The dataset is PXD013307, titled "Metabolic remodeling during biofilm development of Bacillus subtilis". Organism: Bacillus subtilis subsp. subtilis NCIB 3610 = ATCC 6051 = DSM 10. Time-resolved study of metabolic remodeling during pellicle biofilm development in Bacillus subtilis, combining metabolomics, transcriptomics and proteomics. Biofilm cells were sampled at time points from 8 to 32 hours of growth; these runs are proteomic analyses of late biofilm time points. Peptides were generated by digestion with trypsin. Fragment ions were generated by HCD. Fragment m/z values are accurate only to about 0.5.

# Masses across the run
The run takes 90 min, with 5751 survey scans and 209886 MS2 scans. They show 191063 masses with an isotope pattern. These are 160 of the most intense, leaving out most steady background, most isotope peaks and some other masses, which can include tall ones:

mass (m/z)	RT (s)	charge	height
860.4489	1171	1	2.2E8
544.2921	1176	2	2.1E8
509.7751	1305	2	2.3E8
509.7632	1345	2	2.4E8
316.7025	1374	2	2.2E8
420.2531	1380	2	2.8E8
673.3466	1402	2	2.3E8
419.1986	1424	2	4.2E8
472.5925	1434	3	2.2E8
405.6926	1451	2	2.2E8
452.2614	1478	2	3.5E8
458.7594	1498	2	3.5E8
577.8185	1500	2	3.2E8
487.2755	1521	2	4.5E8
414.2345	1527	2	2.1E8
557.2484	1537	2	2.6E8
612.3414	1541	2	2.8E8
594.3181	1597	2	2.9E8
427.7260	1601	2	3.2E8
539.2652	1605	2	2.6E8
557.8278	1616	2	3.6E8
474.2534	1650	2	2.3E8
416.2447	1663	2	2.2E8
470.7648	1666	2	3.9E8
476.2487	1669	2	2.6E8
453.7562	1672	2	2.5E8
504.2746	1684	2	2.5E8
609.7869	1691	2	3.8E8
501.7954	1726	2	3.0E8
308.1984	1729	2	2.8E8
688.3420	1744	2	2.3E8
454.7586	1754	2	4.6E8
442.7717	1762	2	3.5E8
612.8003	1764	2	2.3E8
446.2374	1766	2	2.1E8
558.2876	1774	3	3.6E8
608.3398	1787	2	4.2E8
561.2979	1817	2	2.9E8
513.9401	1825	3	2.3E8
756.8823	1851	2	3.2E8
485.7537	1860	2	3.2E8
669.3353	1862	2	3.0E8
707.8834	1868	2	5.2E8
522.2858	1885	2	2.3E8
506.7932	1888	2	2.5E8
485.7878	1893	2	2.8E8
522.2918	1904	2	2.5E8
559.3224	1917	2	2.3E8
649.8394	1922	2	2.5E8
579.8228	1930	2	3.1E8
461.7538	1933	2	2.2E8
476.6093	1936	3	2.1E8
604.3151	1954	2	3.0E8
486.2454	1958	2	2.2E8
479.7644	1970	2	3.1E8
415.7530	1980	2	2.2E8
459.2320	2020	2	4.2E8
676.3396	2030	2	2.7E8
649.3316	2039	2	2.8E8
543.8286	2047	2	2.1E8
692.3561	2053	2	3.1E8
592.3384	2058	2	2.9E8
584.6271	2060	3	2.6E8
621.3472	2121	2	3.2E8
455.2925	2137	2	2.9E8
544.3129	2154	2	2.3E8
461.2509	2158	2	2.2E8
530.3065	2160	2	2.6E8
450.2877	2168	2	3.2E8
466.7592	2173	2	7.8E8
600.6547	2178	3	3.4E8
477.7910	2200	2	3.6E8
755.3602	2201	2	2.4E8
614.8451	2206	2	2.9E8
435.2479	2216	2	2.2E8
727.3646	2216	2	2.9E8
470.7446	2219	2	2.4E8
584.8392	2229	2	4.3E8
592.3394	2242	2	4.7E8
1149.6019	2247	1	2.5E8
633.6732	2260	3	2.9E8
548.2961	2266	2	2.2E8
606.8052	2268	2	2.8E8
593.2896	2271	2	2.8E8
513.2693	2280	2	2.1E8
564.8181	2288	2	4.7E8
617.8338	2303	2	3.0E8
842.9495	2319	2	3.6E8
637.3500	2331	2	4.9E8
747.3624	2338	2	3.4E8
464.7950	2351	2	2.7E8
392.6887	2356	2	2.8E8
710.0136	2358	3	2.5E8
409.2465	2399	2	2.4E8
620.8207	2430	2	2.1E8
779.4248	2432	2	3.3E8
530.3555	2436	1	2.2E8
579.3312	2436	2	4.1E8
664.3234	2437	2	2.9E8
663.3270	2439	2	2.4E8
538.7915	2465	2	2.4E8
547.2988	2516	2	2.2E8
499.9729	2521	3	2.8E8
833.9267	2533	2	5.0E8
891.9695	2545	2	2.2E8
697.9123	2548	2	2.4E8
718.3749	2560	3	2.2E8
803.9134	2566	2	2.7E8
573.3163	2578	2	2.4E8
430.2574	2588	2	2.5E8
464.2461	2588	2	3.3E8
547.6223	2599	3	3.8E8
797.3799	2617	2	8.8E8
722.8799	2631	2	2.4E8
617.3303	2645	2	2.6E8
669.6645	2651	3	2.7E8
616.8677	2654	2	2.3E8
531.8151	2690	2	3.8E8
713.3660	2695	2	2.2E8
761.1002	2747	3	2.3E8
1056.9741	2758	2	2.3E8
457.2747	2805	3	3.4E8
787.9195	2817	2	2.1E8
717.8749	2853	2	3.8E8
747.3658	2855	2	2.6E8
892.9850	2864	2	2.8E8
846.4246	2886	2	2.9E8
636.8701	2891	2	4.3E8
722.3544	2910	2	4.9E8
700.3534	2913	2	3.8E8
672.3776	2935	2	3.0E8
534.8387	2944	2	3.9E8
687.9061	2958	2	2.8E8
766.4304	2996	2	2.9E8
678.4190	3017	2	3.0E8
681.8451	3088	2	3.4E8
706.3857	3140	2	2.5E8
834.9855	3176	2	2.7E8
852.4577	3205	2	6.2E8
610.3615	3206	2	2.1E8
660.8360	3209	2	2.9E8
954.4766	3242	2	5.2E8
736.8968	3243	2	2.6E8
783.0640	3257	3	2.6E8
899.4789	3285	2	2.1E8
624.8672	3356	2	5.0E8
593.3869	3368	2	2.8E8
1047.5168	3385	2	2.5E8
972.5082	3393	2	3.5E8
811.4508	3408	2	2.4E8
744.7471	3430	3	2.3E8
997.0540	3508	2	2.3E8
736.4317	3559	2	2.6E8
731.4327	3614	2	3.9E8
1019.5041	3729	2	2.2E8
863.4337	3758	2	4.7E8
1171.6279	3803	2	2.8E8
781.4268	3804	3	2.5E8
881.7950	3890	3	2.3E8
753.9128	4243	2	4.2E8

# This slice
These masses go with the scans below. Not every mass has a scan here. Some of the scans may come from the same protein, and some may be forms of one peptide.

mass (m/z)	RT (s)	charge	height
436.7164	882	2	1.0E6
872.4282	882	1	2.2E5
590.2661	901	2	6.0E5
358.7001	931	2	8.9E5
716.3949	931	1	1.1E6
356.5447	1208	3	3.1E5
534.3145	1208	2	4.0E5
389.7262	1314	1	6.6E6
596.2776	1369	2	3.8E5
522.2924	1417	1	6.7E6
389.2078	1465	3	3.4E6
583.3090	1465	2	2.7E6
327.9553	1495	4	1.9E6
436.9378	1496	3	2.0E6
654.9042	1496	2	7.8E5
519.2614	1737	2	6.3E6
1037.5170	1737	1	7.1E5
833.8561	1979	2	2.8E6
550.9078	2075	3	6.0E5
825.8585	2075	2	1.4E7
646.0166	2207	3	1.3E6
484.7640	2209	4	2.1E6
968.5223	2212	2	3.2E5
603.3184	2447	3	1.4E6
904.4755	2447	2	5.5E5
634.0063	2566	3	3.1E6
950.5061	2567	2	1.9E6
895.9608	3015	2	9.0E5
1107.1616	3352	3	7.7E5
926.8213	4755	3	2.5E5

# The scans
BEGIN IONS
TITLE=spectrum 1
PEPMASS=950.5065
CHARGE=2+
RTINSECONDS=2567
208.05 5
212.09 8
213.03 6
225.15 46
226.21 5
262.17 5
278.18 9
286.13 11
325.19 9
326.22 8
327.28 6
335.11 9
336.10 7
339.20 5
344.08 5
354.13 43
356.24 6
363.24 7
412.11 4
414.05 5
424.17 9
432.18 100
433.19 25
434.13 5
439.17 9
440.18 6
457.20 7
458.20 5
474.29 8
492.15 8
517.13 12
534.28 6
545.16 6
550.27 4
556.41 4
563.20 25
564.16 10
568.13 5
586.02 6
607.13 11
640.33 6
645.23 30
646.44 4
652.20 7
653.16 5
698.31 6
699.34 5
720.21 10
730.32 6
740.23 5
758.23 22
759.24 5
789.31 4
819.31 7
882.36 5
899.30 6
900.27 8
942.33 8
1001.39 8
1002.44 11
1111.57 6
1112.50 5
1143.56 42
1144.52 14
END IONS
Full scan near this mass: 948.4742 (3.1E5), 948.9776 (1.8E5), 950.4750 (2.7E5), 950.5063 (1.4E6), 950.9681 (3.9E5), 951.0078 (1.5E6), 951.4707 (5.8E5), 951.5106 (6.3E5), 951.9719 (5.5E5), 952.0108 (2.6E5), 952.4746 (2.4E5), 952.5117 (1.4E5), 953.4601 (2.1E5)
Fragment ions: 278.18: y2 +MK, 335.11: y3 +G, 432.18: y4 +P, 563.20: y5 +M, 789.31: y7 +LI, 1001.39: y9 +PD, 356.24: b3 +KLN, 457.20: b4 +T, 698.31: b6 +QL, 899.30: b8 +SN, 1111.57: b10 +PD, 545.16: y5-H2O, 225.15: b2-NH3, 339.20: b3-NH3, 439.17: b4-H2O, 882.36: b8-NH3, 433.19: y4 isotope, 564.16: y5 isotope, 1112.50: b10 isotope
Peptide matches:
1. KLNTQLSNPDLIMPGMK (very strong, 99%)
Protein: SpoIVD-associated factor A (safA, O32062)

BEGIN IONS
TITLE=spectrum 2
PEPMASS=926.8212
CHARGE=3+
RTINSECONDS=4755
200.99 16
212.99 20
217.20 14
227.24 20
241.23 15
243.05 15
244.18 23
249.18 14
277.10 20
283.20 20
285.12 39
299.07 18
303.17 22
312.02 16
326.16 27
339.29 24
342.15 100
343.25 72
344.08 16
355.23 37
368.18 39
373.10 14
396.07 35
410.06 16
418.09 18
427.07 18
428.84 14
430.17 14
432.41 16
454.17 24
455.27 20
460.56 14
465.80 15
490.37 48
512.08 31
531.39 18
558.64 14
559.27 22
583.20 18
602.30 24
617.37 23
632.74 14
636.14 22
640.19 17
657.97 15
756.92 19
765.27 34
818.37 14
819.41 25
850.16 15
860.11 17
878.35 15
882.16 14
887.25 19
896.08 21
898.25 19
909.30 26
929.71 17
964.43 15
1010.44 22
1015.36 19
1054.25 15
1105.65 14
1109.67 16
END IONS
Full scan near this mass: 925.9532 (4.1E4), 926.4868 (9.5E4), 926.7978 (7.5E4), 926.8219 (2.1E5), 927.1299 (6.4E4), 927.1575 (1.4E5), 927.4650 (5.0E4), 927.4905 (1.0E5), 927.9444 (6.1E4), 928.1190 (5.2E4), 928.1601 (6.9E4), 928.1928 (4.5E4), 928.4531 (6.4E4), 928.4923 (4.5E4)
Fragment ions: nothing assigned
Peptide matches: unidentified

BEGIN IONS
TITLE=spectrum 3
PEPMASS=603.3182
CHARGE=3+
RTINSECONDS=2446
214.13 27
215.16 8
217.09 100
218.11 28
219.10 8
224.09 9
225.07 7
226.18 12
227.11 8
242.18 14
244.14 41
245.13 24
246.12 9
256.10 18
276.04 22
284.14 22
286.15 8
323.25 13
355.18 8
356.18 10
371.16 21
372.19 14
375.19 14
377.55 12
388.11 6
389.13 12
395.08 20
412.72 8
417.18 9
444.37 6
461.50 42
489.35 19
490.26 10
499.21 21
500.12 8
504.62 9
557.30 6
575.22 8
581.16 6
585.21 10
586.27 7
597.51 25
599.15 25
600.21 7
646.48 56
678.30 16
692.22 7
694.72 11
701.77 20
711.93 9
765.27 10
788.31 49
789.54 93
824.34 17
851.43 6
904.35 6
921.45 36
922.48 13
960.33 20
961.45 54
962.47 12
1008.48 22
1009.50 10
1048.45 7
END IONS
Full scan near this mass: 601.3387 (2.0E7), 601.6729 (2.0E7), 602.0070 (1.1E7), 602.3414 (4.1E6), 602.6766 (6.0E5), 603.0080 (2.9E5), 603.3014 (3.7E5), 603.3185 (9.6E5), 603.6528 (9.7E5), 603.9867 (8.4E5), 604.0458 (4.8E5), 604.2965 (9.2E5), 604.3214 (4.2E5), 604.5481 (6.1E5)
Fragment ions: 244.14: y2 +PK, 599.15: y5 +PEE, 824.34: y7 +PK, 412.72: y7^2+, 921.45: y8 +P, 461.50: y8^2+, 1008.48: y9 +S, 504.62: y9^2+, 646.48: y11^2+ +PW, 242.18: b2 +QL, 389.13: b3 +F, 444.37: b7^2+, 355.18: y3-H2O, 581.16: y5-H2O, 904.35: y8-NH3, 224.09: b2-H2O, 371.16: b3-H2O, 499.21: b4-H2O, 214.13: a2, 600.21: y5 isotope, 922.48: y8 isotope, 1009.50: y9 isotope
Peptide matches:
1. QLFQPWSPPKPEEPK (very strong, 99%)
Protein: SpoIVD-associated factor A (safA, O32062)

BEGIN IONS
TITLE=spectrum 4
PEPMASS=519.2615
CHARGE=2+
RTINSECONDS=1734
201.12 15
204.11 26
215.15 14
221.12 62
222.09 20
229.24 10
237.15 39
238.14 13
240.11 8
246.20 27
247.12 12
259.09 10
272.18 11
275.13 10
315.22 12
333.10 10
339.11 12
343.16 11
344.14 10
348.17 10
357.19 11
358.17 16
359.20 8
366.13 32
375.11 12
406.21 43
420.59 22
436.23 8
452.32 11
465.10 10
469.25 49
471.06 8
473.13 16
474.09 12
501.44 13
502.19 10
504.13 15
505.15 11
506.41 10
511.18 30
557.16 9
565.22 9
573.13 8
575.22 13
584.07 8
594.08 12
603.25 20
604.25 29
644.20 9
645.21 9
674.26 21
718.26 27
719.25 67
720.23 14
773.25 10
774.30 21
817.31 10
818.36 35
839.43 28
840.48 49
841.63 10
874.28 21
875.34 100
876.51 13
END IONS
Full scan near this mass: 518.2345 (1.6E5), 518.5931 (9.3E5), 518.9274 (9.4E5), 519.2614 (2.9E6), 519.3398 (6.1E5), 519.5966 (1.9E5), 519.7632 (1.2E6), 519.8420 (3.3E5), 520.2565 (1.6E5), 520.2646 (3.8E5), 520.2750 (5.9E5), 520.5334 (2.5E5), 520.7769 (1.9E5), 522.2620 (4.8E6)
Fragment ions: 246.20: y2 +VK, 375.11: y3 +E, 504.13: y4 +E, 603.25: y5 +V, 718.26: y6 +D, 817.31: y7 +V, 874.28: y8 +G, 221.12: b2 +YG, 645.21: b6-H2O, 774.30: b7-H2O, 511.18: p-NH3^2+
Peptide matches:
1. YGVDVEEVK (very strong, 99%)
Protein: SpoIVD-associated factor A (safA, O32062)

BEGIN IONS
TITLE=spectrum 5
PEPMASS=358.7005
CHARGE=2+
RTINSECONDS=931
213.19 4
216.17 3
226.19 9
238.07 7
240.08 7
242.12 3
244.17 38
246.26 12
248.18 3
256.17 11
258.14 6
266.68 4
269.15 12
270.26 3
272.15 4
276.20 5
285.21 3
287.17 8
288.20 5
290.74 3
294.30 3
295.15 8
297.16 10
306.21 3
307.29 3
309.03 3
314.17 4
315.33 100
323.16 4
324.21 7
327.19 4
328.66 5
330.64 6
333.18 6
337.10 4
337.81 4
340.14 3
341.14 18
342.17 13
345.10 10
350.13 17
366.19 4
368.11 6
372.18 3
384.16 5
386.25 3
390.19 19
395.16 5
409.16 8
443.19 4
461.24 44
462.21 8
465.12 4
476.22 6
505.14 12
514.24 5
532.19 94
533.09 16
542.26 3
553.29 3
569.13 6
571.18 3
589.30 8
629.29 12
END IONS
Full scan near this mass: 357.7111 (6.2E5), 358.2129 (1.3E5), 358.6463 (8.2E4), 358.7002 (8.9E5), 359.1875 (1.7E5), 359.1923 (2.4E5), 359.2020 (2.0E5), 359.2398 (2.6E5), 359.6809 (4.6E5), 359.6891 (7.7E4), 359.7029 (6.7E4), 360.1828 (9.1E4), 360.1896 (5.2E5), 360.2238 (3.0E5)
Fragment ions: 246.26: y2 +VK, 333.18: y3 +S, 390.19: y4 +G, 461.24: y5 +A, 532.19: y6 +A, 629.29: y7 +P, 315.33: y7^2+, 256.17: b3 +SPA, 327.19: b4 +A, 384.16: b5 +G, 238.07: b3-H2O, 366.19: b5-H2O, 462.21: y5 isotope, 533.09: y6 isotope
Peptide matches:
1. SPAAGSVK (very strong, 99%)
Protein: SpoIVD-associated factor A (safA, O32062)

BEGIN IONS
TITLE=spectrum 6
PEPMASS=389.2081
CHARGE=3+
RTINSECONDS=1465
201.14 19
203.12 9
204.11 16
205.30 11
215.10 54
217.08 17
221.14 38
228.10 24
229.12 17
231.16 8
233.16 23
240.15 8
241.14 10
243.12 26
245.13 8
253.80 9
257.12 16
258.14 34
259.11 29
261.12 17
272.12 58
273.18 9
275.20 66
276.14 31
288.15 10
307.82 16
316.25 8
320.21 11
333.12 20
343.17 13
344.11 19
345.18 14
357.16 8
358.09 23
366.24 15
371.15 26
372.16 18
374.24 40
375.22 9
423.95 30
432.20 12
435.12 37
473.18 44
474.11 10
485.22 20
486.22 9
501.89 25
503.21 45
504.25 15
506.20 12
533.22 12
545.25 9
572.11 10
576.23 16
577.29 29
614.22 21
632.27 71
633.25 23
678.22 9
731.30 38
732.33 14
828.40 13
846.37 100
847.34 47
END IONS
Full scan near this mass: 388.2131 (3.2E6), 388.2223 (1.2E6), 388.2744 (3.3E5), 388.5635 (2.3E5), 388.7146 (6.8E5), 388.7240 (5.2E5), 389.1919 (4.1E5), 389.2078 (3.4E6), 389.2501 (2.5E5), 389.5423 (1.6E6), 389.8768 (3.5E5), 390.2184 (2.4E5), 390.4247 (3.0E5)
Compared with scan 4, the neutral mass is about 128.09 Da heavier. Shared peaks include that scan's b2. Shifted by that mass: that scan's y2 to 374.24 (y3 here), y3 to 503.21 (y4 here), y4 to 632.27 (y5 here), y5 to 731.30 (y6 here), y6 to 846.37 (y7 here).
Fragment ions: 275.20: y2 +KK, 374.24: y3 +V, 503.21: y4 +E, 632.27: y5 +E, 731.30: y6 +V, 366.24: y6^2+, 846.37: y7 +D, 423.95: y7^2+, 473.18: y8^2+ +V, 501.89: y9^2+ +G, 221.14: b2 +YG, 435.12: b4 +VD, 257.12: y2-H2O, 485.22: y4-H2O, 357.16: y3-NH3 or y6-H2O^2+, 375.22: y3 isotope, 504.25: y4 isotope, 633.25: y5 isotope, 732.33: y6 isotope, 847.34: y7 isotope
Peptide matches:
1. YGVDVEEVKK (very strong, 99%)
Protein: SpoIVD-associated factor A (safA, O32062)

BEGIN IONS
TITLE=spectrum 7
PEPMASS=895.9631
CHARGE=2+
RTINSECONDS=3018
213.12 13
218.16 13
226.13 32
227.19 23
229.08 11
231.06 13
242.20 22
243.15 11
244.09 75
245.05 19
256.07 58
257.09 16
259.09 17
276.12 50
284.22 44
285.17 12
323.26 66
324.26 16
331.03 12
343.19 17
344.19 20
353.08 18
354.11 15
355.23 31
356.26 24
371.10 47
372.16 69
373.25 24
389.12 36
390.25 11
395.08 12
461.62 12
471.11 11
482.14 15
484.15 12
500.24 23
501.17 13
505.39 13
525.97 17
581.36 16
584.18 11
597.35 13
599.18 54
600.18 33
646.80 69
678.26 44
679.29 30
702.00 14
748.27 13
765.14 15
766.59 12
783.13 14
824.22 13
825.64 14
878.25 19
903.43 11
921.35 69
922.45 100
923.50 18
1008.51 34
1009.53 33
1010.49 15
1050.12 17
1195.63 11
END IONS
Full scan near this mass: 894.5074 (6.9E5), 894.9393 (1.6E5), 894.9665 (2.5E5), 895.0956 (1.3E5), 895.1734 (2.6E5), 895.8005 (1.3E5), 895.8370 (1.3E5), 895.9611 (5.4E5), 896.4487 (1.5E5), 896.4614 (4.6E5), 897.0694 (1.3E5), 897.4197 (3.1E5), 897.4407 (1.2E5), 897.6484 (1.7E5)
Against scan 3, the neutral mass is about 17.02 Da lighter. Shared peaks include that scan's y2, y5, y8, y9 and y11^2+. Moved by the same mass: that scan's b3 to 372.16.
Fragment ions: 244.09: y2 +PK, 599.18: y5 +PEE, 921.35: y8 +PPK, 1008.51: y9 +S, 646.80: y11^2+ +PW, 372.16: b3 +[Gln->pyro-Glu]-QLF, 500.24: b4 +Q, 597.35: b5 +P, 226.13: y2-H2O, 903.43: y8-H2O, 482.14: b4-H2O, 344.19: a3, 355.23: b3-NH3 or y3-H2O
Peptide matches:
1. [Gln->pyro-Glu]-QLFQPWSPPKPEEPK (very strong, 98%)
Protein: SpoIVD-associated factor A (safA, O32062)

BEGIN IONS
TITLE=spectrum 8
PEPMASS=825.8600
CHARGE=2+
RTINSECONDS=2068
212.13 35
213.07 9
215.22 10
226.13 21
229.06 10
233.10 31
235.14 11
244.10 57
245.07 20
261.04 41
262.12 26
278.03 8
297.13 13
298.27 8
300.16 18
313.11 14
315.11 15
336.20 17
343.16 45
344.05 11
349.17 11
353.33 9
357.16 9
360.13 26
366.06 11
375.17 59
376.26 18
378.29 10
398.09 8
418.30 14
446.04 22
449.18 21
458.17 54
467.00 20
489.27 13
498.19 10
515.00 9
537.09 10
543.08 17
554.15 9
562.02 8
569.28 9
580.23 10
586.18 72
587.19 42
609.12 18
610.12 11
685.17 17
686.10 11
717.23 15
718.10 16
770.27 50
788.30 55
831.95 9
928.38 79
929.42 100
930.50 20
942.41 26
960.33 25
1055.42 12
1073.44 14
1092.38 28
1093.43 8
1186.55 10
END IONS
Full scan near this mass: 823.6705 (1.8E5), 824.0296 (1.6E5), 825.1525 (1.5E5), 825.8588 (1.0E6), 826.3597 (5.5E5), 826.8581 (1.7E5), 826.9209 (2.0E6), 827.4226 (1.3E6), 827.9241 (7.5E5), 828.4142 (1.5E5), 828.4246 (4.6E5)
Fragment ions: 244.10: y2 +PK, 375.17: y3 +M, 489.27: y4 +N, 586.18: y5 +P, 717.23: y6 +M, 928.38: y8 +PN, 261.04: b2 +ME, 446.04: b4 +NA, 226.13: y2-H2O, 543.08: b5-NH3, 233.10: a2, 357.16: y3-H2O or b3-H2O, 376.26: y3 isotope
Peptide matches:
1. MENANYPNMPNMPK (very strong, 99%)
Protein: SpoIVD-associated factor A (safA, O32062)

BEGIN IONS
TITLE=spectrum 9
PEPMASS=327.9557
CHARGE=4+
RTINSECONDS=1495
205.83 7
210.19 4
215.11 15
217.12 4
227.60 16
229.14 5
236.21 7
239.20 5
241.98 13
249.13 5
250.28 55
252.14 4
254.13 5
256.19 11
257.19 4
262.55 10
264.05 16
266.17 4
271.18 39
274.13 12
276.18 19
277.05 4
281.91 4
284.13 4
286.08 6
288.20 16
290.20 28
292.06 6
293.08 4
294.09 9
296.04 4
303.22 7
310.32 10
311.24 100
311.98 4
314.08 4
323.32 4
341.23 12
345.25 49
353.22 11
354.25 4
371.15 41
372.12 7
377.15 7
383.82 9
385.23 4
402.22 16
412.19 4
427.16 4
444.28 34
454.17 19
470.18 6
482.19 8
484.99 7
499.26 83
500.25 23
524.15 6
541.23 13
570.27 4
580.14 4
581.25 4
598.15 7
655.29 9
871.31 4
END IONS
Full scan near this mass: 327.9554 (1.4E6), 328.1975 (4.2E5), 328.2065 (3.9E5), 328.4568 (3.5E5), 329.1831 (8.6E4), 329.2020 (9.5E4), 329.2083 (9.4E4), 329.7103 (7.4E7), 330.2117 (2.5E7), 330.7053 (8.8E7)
Fragment ions: 303.22: y2 +RK, 402.22: y3 +V, 499.26: y4 +P, 250.28: y4^2+, 655.29: y6 +GV, 871.31: y8 +SE, 241.98: b2 +IK, 341.23: b3 +V, 454.17: b9^2+, 385.23: y3-NH3, 383.82: y7-H2O^2+, 500.25: y4 isotope
Peptide matches:
1. IKVPSEGVPVRK (very strong, 99%)
Protein: SpoIVD-associated factor A (safA, O32062)

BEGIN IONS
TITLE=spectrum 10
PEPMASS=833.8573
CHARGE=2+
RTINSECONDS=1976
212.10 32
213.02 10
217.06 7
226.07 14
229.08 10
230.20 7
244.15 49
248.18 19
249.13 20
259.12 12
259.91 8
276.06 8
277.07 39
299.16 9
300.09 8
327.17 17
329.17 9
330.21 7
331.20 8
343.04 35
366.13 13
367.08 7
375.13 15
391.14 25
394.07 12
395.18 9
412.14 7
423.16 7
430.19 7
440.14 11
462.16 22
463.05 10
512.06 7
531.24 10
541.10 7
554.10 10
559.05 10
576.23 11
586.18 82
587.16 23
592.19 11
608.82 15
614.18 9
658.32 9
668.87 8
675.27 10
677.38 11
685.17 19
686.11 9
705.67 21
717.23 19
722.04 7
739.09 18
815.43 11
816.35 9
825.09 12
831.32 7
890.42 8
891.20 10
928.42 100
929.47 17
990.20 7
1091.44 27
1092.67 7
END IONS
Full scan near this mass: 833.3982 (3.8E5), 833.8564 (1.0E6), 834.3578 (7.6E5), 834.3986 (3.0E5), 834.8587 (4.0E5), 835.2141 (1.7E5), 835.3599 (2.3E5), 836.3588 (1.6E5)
Against scan 8, the neutral mass is about 15.99 Da heavier. The peaks in common include that scan's y2, y3, y5, y6 and y8. Shifted by that mass: that scan's b2 to 277.07, b4 to 462.16.
Fragment ions: 244.15: y2 +PK, 375.13: y3 +M, 586.18: y5 +PN, 717.23: y6 +M, 831.32: y7 +N, 928.42: y8 +P, 1091.44: y9 +Y, 277.07: b2 +M[Oxidation]E, 391.14: b3 +N, 462.16: b4 +A, 576.23: b5 +N, 739.09: b6 +Y, 226.07: y2-H2O, 259.12: b2-H2O, 559.05: b5-NH3, 249.13: a2, 825.09: p-H2O^2+, 587.16: y5 isotope, 929.47: y8 isotope
Peptide matches:
1. M[Oxidation]ENANYPNMPNMPK (very strong, 99%)
Protein: SpoIVD-associated factor A (safA, O32062)

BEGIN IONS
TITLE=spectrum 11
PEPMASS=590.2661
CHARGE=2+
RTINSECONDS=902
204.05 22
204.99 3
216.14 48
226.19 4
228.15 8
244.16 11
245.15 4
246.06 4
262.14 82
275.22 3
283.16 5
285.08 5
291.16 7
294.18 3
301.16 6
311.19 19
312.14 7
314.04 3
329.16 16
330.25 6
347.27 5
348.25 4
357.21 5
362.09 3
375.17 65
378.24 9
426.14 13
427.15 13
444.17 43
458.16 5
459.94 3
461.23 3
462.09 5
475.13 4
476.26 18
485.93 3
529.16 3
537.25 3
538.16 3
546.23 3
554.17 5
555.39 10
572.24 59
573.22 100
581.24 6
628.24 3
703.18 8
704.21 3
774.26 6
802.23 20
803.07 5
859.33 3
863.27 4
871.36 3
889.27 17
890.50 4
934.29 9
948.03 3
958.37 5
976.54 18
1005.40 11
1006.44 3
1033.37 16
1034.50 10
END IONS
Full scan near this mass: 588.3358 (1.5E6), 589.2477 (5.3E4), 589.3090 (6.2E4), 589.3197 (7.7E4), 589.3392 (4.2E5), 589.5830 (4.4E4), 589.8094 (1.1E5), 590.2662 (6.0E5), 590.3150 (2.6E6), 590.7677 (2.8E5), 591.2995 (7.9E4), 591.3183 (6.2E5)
Fragment ions: 204.05: y2 +GQ, 291.16: y3 +S, 378.24: y4 +S, 375.17: y7^2+ +RDV, 863.27: y8 +D, 934.29: y9 +A, 1005.40: y10 +A, 246.06: b3 +SSA, 703.18: b7, 802.23: b8 +V, 889.27: b9 +S, 976.54: b10 +S, 1033.37: b11 +G, 228.15: b3-H2O, 871.36: b9-H2O, 958.37: b10-H2O, 774.26: a8, 581.24: p-H2O^2+, 704.21: b7 isotope, 803.07: b8 isotope, 1006.44: y10 isotope, 1034.50: b11 isotope
Peptide matches:
1. SSAADRDVSSGQ (very strong, 99%)
Protein: Sec-independent protein translocase protein TatCy (tatC2, O05523)

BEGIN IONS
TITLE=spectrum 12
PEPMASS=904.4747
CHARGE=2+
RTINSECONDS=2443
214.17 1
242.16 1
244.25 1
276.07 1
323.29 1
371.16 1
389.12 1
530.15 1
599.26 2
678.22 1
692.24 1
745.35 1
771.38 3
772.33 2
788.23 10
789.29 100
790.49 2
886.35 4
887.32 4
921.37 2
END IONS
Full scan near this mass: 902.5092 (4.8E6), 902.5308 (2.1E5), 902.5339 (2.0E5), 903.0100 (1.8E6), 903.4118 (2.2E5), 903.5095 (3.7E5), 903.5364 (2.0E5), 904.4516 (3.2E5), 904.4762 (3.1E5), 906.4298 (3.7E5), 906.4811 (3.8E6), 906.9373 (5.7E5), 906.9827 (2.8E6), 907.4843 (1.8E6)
Fragment ions: 599.26: y5, 921.37: y8 +PPK
Peptide matches:
1. QLFQPWSPPKPEEPK (strong, 90%)
Protein: SpoIVD-associated factor A (safA, O32062)

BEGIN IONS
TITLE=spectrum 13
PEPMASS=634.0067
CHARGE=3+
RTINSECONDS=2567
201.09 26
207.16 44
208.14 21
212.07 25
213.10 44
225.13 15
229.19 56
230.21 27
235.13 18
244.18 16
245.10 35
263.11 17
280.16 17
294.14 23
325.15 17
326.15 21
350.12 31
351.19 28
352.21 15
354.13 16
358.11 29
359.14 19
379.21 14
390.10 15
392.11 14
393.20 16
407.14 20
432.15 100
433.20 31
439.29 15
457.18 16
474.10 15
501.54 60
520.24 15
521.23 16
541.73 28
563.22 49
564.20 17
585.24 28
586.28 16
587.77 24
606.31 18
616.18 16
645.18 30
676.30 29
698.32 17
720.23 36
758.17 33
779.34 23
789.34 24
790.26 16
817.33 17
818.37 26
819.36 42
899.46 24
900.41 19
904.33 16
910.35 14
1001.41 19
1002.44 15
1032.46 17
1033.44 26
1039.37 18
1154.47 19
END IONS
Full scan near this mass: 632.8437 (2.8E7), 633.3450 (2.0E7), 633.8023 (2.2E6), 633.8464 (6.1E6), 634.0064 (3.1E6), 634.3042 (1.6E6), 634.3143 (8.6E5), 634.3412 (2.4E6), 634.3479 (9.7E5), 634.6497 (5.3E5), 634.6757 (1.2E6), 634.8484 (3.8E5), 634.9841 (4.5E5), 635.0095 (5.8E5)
The same neutral mass as scan 1, at another charge and at about the same time. Recurring here: scan 1's b4, b6, b8, y4, y5, y7 and y9.
Fragment ions: 432.15: y4, 563.22: y5 +M, 676.30: y6 +I, 789.34: y7 +L, 904.33: y8 +D, 1001.41: y9 +P, 501.54: y9^2+, 457.18: b4, 229.19: b4^2+, 585.24: b5 +Q, 698.32: b6 +L, 350.12: b6^2+, 393.20: b7^2+ +S, 899.46: b8 +N, 225.13: b2-NH3, 433.20: y4 isotope, 564.20: y5 isotope, 790.26: y7 isotope, 1002.44: y9 isotope
Peptide matches:
1. KLNTQLSNPDLIMPGMK (very strong, 99%)
Protein: SpoIVD-associated factor A (safA, O32062)

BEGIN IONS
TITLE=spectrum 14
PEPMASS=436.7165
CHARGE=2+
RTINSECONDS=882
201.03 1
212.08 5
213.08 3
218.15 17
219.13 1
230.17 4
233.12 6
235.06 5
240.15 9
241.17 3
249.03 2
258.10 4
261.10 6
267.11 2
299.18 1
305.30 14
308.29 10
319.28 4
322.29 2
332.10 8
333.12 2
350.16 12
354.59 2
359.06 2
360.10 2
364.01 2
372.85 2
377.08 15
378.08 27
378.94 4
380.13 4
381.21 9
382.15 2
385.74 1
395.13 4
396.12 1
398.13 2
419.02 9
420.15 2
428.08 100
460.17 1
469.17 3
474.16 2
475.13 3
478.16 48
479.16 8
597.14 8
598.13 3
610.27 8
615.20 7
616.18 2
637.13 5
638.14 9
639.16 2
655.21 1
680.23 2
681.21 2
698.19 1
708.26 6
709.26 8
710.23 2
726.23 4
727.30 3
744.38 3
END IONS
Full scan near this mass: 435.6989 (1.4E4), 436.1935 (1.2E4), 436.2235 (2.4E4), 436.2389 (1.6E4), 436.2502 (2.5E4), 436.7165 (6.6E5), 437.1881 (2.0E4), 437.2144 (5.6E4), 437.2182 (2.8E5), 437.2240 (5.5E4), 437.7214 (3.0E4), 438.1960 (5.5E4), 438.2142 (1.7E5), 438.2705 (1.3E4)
Fragment ions: 218.15: y2 +AK, 381.21: y3 +Y, 478.16: y4 +P, 615.20: y5 +H, 308.29: y5^2+, 744.38: y6 +E, 258.10: b2 +QE, 395.13: b3 +H, 377.08: b3-H2O, 378.08: b3-NH3, 475.13: b4-NH3, 638.14: b5-NH3, 708.26: b6-H2O, 709.26: b6-NH3, 230.17: a2, 428.08: p-H2O^2+, 378.94: b3-NH3 isotope, 382.15: y3 isotope, 396.12: b3 isotope, 479.16: y4 isotope, 616.18: y5 isotope, 639.16: b5-NH3 isotope, 710.23: b6-NH3 isotope
Peptide matches:
1. QEHPYAK (very strong, 99%)
Protein: SpoIVD-associated factor A (safA, O32062)

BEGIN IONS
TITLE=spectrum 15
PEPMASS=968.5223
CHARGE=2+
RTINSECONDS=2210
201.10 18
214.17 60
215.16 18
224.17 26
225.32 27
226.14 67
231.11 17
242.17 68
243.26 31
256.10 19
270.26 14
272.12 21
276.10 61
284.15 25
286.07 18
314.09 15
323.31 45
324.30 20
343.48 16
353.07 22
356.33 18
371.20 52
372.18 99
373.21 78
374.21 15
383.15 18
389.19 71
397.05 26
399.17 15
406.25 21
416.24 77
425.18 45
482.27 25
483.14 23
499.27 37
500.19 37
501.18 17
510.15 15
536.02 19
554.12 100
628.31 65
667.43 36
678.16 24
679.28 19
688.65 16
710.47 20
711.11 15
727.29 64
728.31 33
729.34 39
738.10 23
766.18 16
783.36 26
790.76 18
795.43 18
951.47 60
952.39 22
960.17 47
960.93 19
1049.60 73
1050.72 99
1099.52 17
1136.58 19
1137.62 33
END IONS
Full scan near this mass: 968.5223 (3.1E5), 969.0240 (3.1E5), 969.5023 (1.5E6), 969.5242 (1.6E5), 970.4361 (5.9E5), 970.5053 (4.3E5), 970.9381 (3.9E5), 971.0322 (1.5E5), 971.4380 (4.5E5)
Compared with scan 3, the neutral mass is about 128.10 Da heavier. Shared peaks include scan 3's b2 and b3. Moved by the same mass, divided by the ion's charge: that scan's y5 to 727.29 (y6 here), y8 to 1049.60 (y9 here), y9 to 1136.58 (y10 here), y11^2+ to 710.47 (y12^2+ here).
Fragment ions: 727.29: y6, 1049.60: y9 +PPK, 1136.58: y10 +S, 710.47: y12^2+ +PW, 242.17: b2 +QL, 389.19: b3 +F, 224.17: b2-H2O, 371.20: b3-H2O, 499.27: b4-H2O, 783.36: b6-NH3, 214.17: a2, 372.18: y3 or b3-NH3, 728.31: y6 isotope
Peptide matches:
1. QLFQPWSPPKPEEPKK (very strong, 99%)
Protein: SpoIVD-associated factor A (safA, O32062)

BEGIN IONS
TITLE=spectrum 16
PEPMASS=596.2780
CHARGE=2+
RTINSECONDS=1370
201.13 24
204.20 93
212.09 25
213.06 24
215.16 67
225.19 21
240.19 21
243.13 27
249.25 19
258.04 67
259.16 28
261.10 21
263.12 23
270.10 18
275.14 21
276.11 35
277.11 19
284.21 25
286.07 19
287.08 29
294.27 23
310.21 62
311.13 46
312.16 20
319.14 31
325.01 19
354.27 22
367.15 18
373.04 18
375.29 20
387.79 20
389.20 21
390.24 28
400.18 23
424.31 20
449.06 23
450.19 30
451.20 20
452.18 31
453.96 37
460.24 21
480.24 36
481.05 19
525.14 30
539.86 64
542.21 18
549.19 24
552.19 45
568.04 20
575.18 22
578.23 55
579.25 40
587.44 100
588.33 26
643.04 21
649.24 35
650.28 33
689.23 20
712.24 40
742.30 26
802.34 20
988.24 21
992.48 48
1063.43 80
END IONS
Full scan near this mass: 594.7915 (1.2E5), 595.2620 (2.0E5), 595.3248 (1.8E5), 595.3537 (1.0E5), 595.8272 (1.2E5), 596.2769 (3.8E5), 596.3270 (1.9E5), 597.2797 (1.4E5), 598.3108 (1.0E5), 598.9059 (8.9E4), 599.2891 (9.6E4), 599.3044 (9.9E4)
Fragment ions: 204.20: y2 +GK, 319.14: y3 +D, 450.19: y4 +M, 549.19: y5 +V, 275.14: y5^2+, 712.24: y6 +Y, 453.96: y8^2+ +GH, 539.86: y10^2+ +GD, 286.07: b3 +LGD, 480.24: b5 +GH, 742.30: b7 +YV, 258.04: a3, 587.44: p-H2O^2+
Peptide matches:
1. LGDGHYVMDGK (very strong, 99%)
Protein: UPF0053 protein YhdT (yhdT, O07589)

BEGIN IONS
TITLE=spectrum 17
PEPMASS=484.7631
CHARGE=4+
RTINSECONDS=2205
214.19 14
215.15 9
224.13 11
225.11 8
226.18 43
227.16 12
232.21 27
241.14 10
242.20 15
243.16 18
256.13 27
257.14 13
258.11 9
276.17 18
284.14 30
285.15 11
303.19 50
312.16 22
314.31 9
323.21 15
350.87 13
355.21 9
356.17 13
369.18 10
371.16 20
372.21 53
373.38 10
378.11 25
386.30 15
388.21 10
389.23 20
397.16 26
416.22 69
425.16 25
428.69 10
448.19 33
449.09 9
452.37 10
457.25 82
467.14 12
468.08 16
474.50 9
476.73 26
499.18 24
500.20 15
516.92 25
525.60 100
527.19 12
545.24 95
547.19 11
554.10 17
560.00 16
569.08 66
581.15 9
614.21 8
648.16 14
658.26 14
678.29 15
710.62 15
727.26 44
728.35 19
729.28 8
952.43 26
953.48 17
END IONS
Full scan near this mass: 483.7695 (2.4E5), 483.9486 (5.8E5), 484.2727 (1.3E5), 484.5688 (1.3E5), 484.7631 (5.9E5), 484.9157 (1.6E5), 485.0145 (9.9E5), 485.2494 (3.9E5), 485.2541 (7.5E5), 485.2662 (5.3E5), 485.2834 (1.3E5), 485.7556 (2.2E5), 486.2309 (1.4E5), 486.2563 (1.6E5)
Against scan 3, the neutral mass is about 128.09 Da heavier. Moved by the same mass, divided by the ion's charge: scan 3's y2 to 372.21 (y3 here), y5 to 727.26 (y6 here), y7 to 952.43 (y8 here), y7^2+ to 476.73 (y8^2+ here), y8^2+ to 525.60 (y9^2+ here).
Fragment ions: 372.21: y3 +PKK, 727.26: y6 +PEE, 952.43: y8 +PK, 476.73: y8^2+, 525.60: y9^2+ +P, 569.08: y10^2+ +S, 614.21: b5, 499.18: b4-H2O, 373.38: y3 isotope, 728.35: y6 isotope, 953.48: y8 isotope
Peptide matches:
1. QLFQPWSPPKPEEPKK (very strong, 99%)
Protein: SpoIVD-associated factor A (safA, O32062)

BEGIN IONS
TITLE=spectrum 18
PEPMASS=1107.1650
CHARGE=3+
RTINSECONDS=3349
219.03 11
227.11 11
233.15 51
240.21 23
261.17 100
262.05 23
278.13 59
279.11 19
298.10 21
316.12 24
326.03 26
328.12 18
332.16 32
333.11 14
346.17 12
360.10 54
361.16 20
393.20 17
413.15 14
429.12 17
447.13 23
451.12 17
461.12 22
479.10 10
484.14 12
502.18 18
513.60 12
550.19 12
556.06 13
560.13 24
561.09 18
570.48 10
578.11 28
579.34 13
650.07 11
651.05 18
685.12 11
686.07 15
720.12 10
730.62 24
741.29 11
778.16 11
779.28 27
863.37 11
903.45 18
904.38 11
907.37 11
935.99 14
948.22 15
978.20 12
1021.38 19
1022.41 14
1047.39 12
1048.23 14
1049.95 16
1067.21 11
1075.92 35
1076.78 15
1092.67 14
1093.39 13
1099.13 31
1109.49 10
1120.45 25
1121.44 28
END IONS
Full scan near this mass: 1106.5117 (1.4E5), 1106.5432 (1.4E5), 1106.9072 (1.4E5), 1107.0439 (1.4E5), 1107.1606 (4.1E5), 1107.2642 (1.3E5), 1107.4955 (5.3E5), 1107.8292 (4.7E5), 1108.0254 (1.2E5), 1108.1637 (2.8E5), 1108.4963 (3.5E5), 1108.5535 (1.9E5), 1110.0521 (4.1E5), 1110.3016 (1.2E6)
Fragment ions: 278.13: y2 +MK, 393.20: y3 +D, 556.06: y4 +Y, 360.10: y5^2+ +Y, 948.22: y7 +ND, 1047.39: y8 +V, 219.03: b2 +SM, 316.12: b3 +P, 479.10: b4 +Y, 578.11: b5 +V, 903.45: b8 +PPM, 261.17: y2-NH3, 298.10: b3-H2O, 461.12: b4-H2O, 904.38: b8 isotope
Peptide matches:
1. SMPYVPPMPNLQENVYPEADVNDYYDMK (strong, 90%)
Protein: SpoIVD-associated factor A (safA, O32062)

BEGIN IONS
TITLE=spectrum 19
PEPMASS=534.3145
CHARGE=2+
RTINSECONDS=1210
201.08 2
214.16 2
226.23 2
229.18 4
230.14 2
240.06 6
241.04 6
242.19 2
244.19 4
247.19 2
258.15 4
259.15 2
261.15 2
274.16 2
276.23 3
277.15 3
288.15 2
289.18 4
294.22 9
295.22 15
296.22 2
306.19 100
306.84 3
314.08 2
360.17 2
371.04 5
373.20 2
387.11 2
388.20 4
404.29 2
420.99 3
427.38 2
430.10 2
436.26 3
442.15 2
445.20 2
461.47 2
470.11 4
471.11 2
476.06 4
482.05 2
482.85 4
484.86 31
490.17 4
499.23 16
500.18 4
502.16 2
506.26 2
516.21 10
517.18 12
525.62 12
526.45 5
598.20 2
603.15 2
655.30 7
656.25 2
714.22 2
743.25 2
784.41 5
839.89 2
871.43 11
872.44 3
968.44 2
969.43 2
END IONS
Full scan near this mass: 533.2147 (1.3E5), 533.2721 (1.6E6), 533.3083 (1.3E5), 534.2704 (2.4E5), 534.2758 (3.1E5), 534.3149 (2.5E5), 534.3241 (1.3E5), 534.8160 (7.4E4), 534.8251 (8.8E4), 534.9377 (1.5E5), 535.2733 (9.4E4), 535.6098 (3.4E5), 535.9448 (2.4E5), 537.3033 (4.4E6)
Relative to scan 9, the neutral mass is about 241.18 Da lighter. Shared peaks include that scan's y4, y6 and y8.
Fragment ions: 499.23: y4, 655.30: y6 +GV, 784.41: y7 +E, 871.43: y8 +S, 436.26: y8^2+, 968.44: y9 +P, 484.86: y9^2+, 470.11: b5, 442.15: a5, 500.18: y4 isotope, 656.25: y6 isotope, 872.44: y8 isotope
Peptide matches:
1. VPSEGVPVRK (very strong, 99%)
Protein: SpoIVD-associated factor A (safA, O32062)

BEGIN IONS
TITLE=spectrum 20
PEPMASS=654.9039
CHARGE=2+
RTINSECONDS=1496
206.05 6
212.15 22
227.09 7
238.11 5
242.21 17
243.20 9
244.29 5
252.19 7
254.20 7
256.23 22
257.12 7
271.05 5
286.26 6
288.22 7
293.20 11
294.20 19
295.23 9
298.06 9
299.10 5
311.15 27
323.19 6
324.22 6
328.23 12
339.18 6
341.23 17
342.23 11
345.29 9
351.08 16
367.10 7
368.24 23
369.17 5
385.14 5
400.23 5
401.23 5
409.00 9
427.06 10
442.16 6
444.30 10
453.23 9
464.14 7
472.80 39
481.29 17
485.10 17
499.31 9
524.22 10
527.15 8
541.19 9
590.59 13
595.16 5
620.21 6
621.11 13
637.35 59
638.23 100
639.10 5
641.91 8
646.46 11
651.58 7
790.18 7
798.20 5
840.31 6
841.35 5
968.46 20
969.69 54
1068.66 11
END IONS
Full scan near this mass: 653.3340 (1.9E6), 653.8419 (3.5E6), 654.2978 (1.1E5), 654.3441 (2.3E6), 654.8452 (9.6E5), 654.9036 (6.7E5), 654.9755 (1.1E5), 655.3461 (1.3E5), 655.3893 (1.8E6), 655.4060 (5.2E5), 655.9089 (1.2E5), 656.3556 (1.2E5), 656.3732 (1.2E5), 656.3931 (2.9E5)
Same neutral mass as scan 9, at another charge and at about the same time. Recurring here: that scan's b2, b3 and y4.
Fragment ions: 499.31: y4, 968.46: y9, 485.10: y9^2+, 242.21: b2 +IK, 341.23: b3 +V, 286.26: y2-NH3, 385.14: y3-NH3, 481.29: y4-H2O, 323.19: b3-H2O, 324.22: b3-NH3, 637.35: b6-NH3
Peptide matches:
1. IKVPSEGVPVRK (strong, 90%)
Protein: SpoIVD-associated factor A (safA, O32062)

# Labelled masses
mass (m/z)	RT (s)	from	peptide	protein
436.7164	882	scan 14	QEHPYAK	safA
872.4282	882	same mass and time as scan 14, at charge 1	QEHPYAK	safA
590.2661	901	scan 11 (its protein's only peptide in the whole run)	SSAADRDVSSGQ	tatC2 (rests on one peptide)
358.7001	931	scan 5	SPAAGSVK	safA
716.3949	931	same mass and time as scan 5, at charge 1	SPAAGSVK	safA
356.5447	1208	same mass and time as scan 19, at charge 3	VPSEGVPVRK	safA
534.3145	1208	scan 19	VPSEGVPVRK	safA
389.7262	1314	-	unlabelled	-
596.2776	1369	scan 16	LGDGHYVMDGK	yhdT
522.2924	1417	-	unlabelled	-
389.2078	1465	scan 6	YGVDVEEVKK	safA
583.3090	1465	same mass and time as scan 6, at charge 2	YGVDVEEVKK	safA
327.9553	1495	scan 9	IKVPSEGVPVRK	safA
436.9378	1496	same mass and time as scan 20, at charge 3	IKVPSEGVPVRK	safA
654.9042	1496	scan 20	IKVPSEGVPVRK	safA
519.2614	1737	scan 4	YGVDVEEVK	safA
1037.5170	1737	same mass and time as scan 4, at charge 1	YGVDVEEVK	safA
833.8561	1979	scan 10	M[Oxidation]ENANYPNMPNMPK	safA
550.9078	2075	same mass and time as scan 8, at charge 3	MENANYPNMPNMPK	safA
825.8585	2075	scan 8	MENANYPNMPNMPK	safA
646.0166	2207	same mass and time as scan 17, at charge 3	QLFQPWSPPKPEEPKK	safA
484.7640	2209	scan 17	QLFQPWSPPKPEEPKK	safA
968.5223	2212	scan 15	QLFQPWSPPKPEEPKK	safA
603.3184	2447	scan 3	QLFQPWSPPKPEEPK	safA
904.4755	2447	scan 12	QLFQPWSPPKPEEPK	safA
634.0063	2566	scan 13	KLNTQLSNPDLIMPGMK	safA
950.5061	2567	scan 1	KLNTQLSNPDLIMPGMK	safA
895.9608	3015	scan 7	[Gln->pyro-Glu]-QLFQPWSPPKPEEPK	safA
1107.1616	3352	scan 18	SMPYVPPMPNLQENVYPEADVNDYYDMK	safA
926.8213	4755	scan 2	unlabelled	-

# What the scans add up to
- Scans 1, 3, 4, 5, 6, 7, 8, 9, 10, 12, 13, 14, 15, 17, 18, 19 and 20: 11 peptides of SpoIVD-associated factor A (safA, O32062). These scans cover residues 19-56, 63-77, 96-139 and 164-177 of its 387 residues.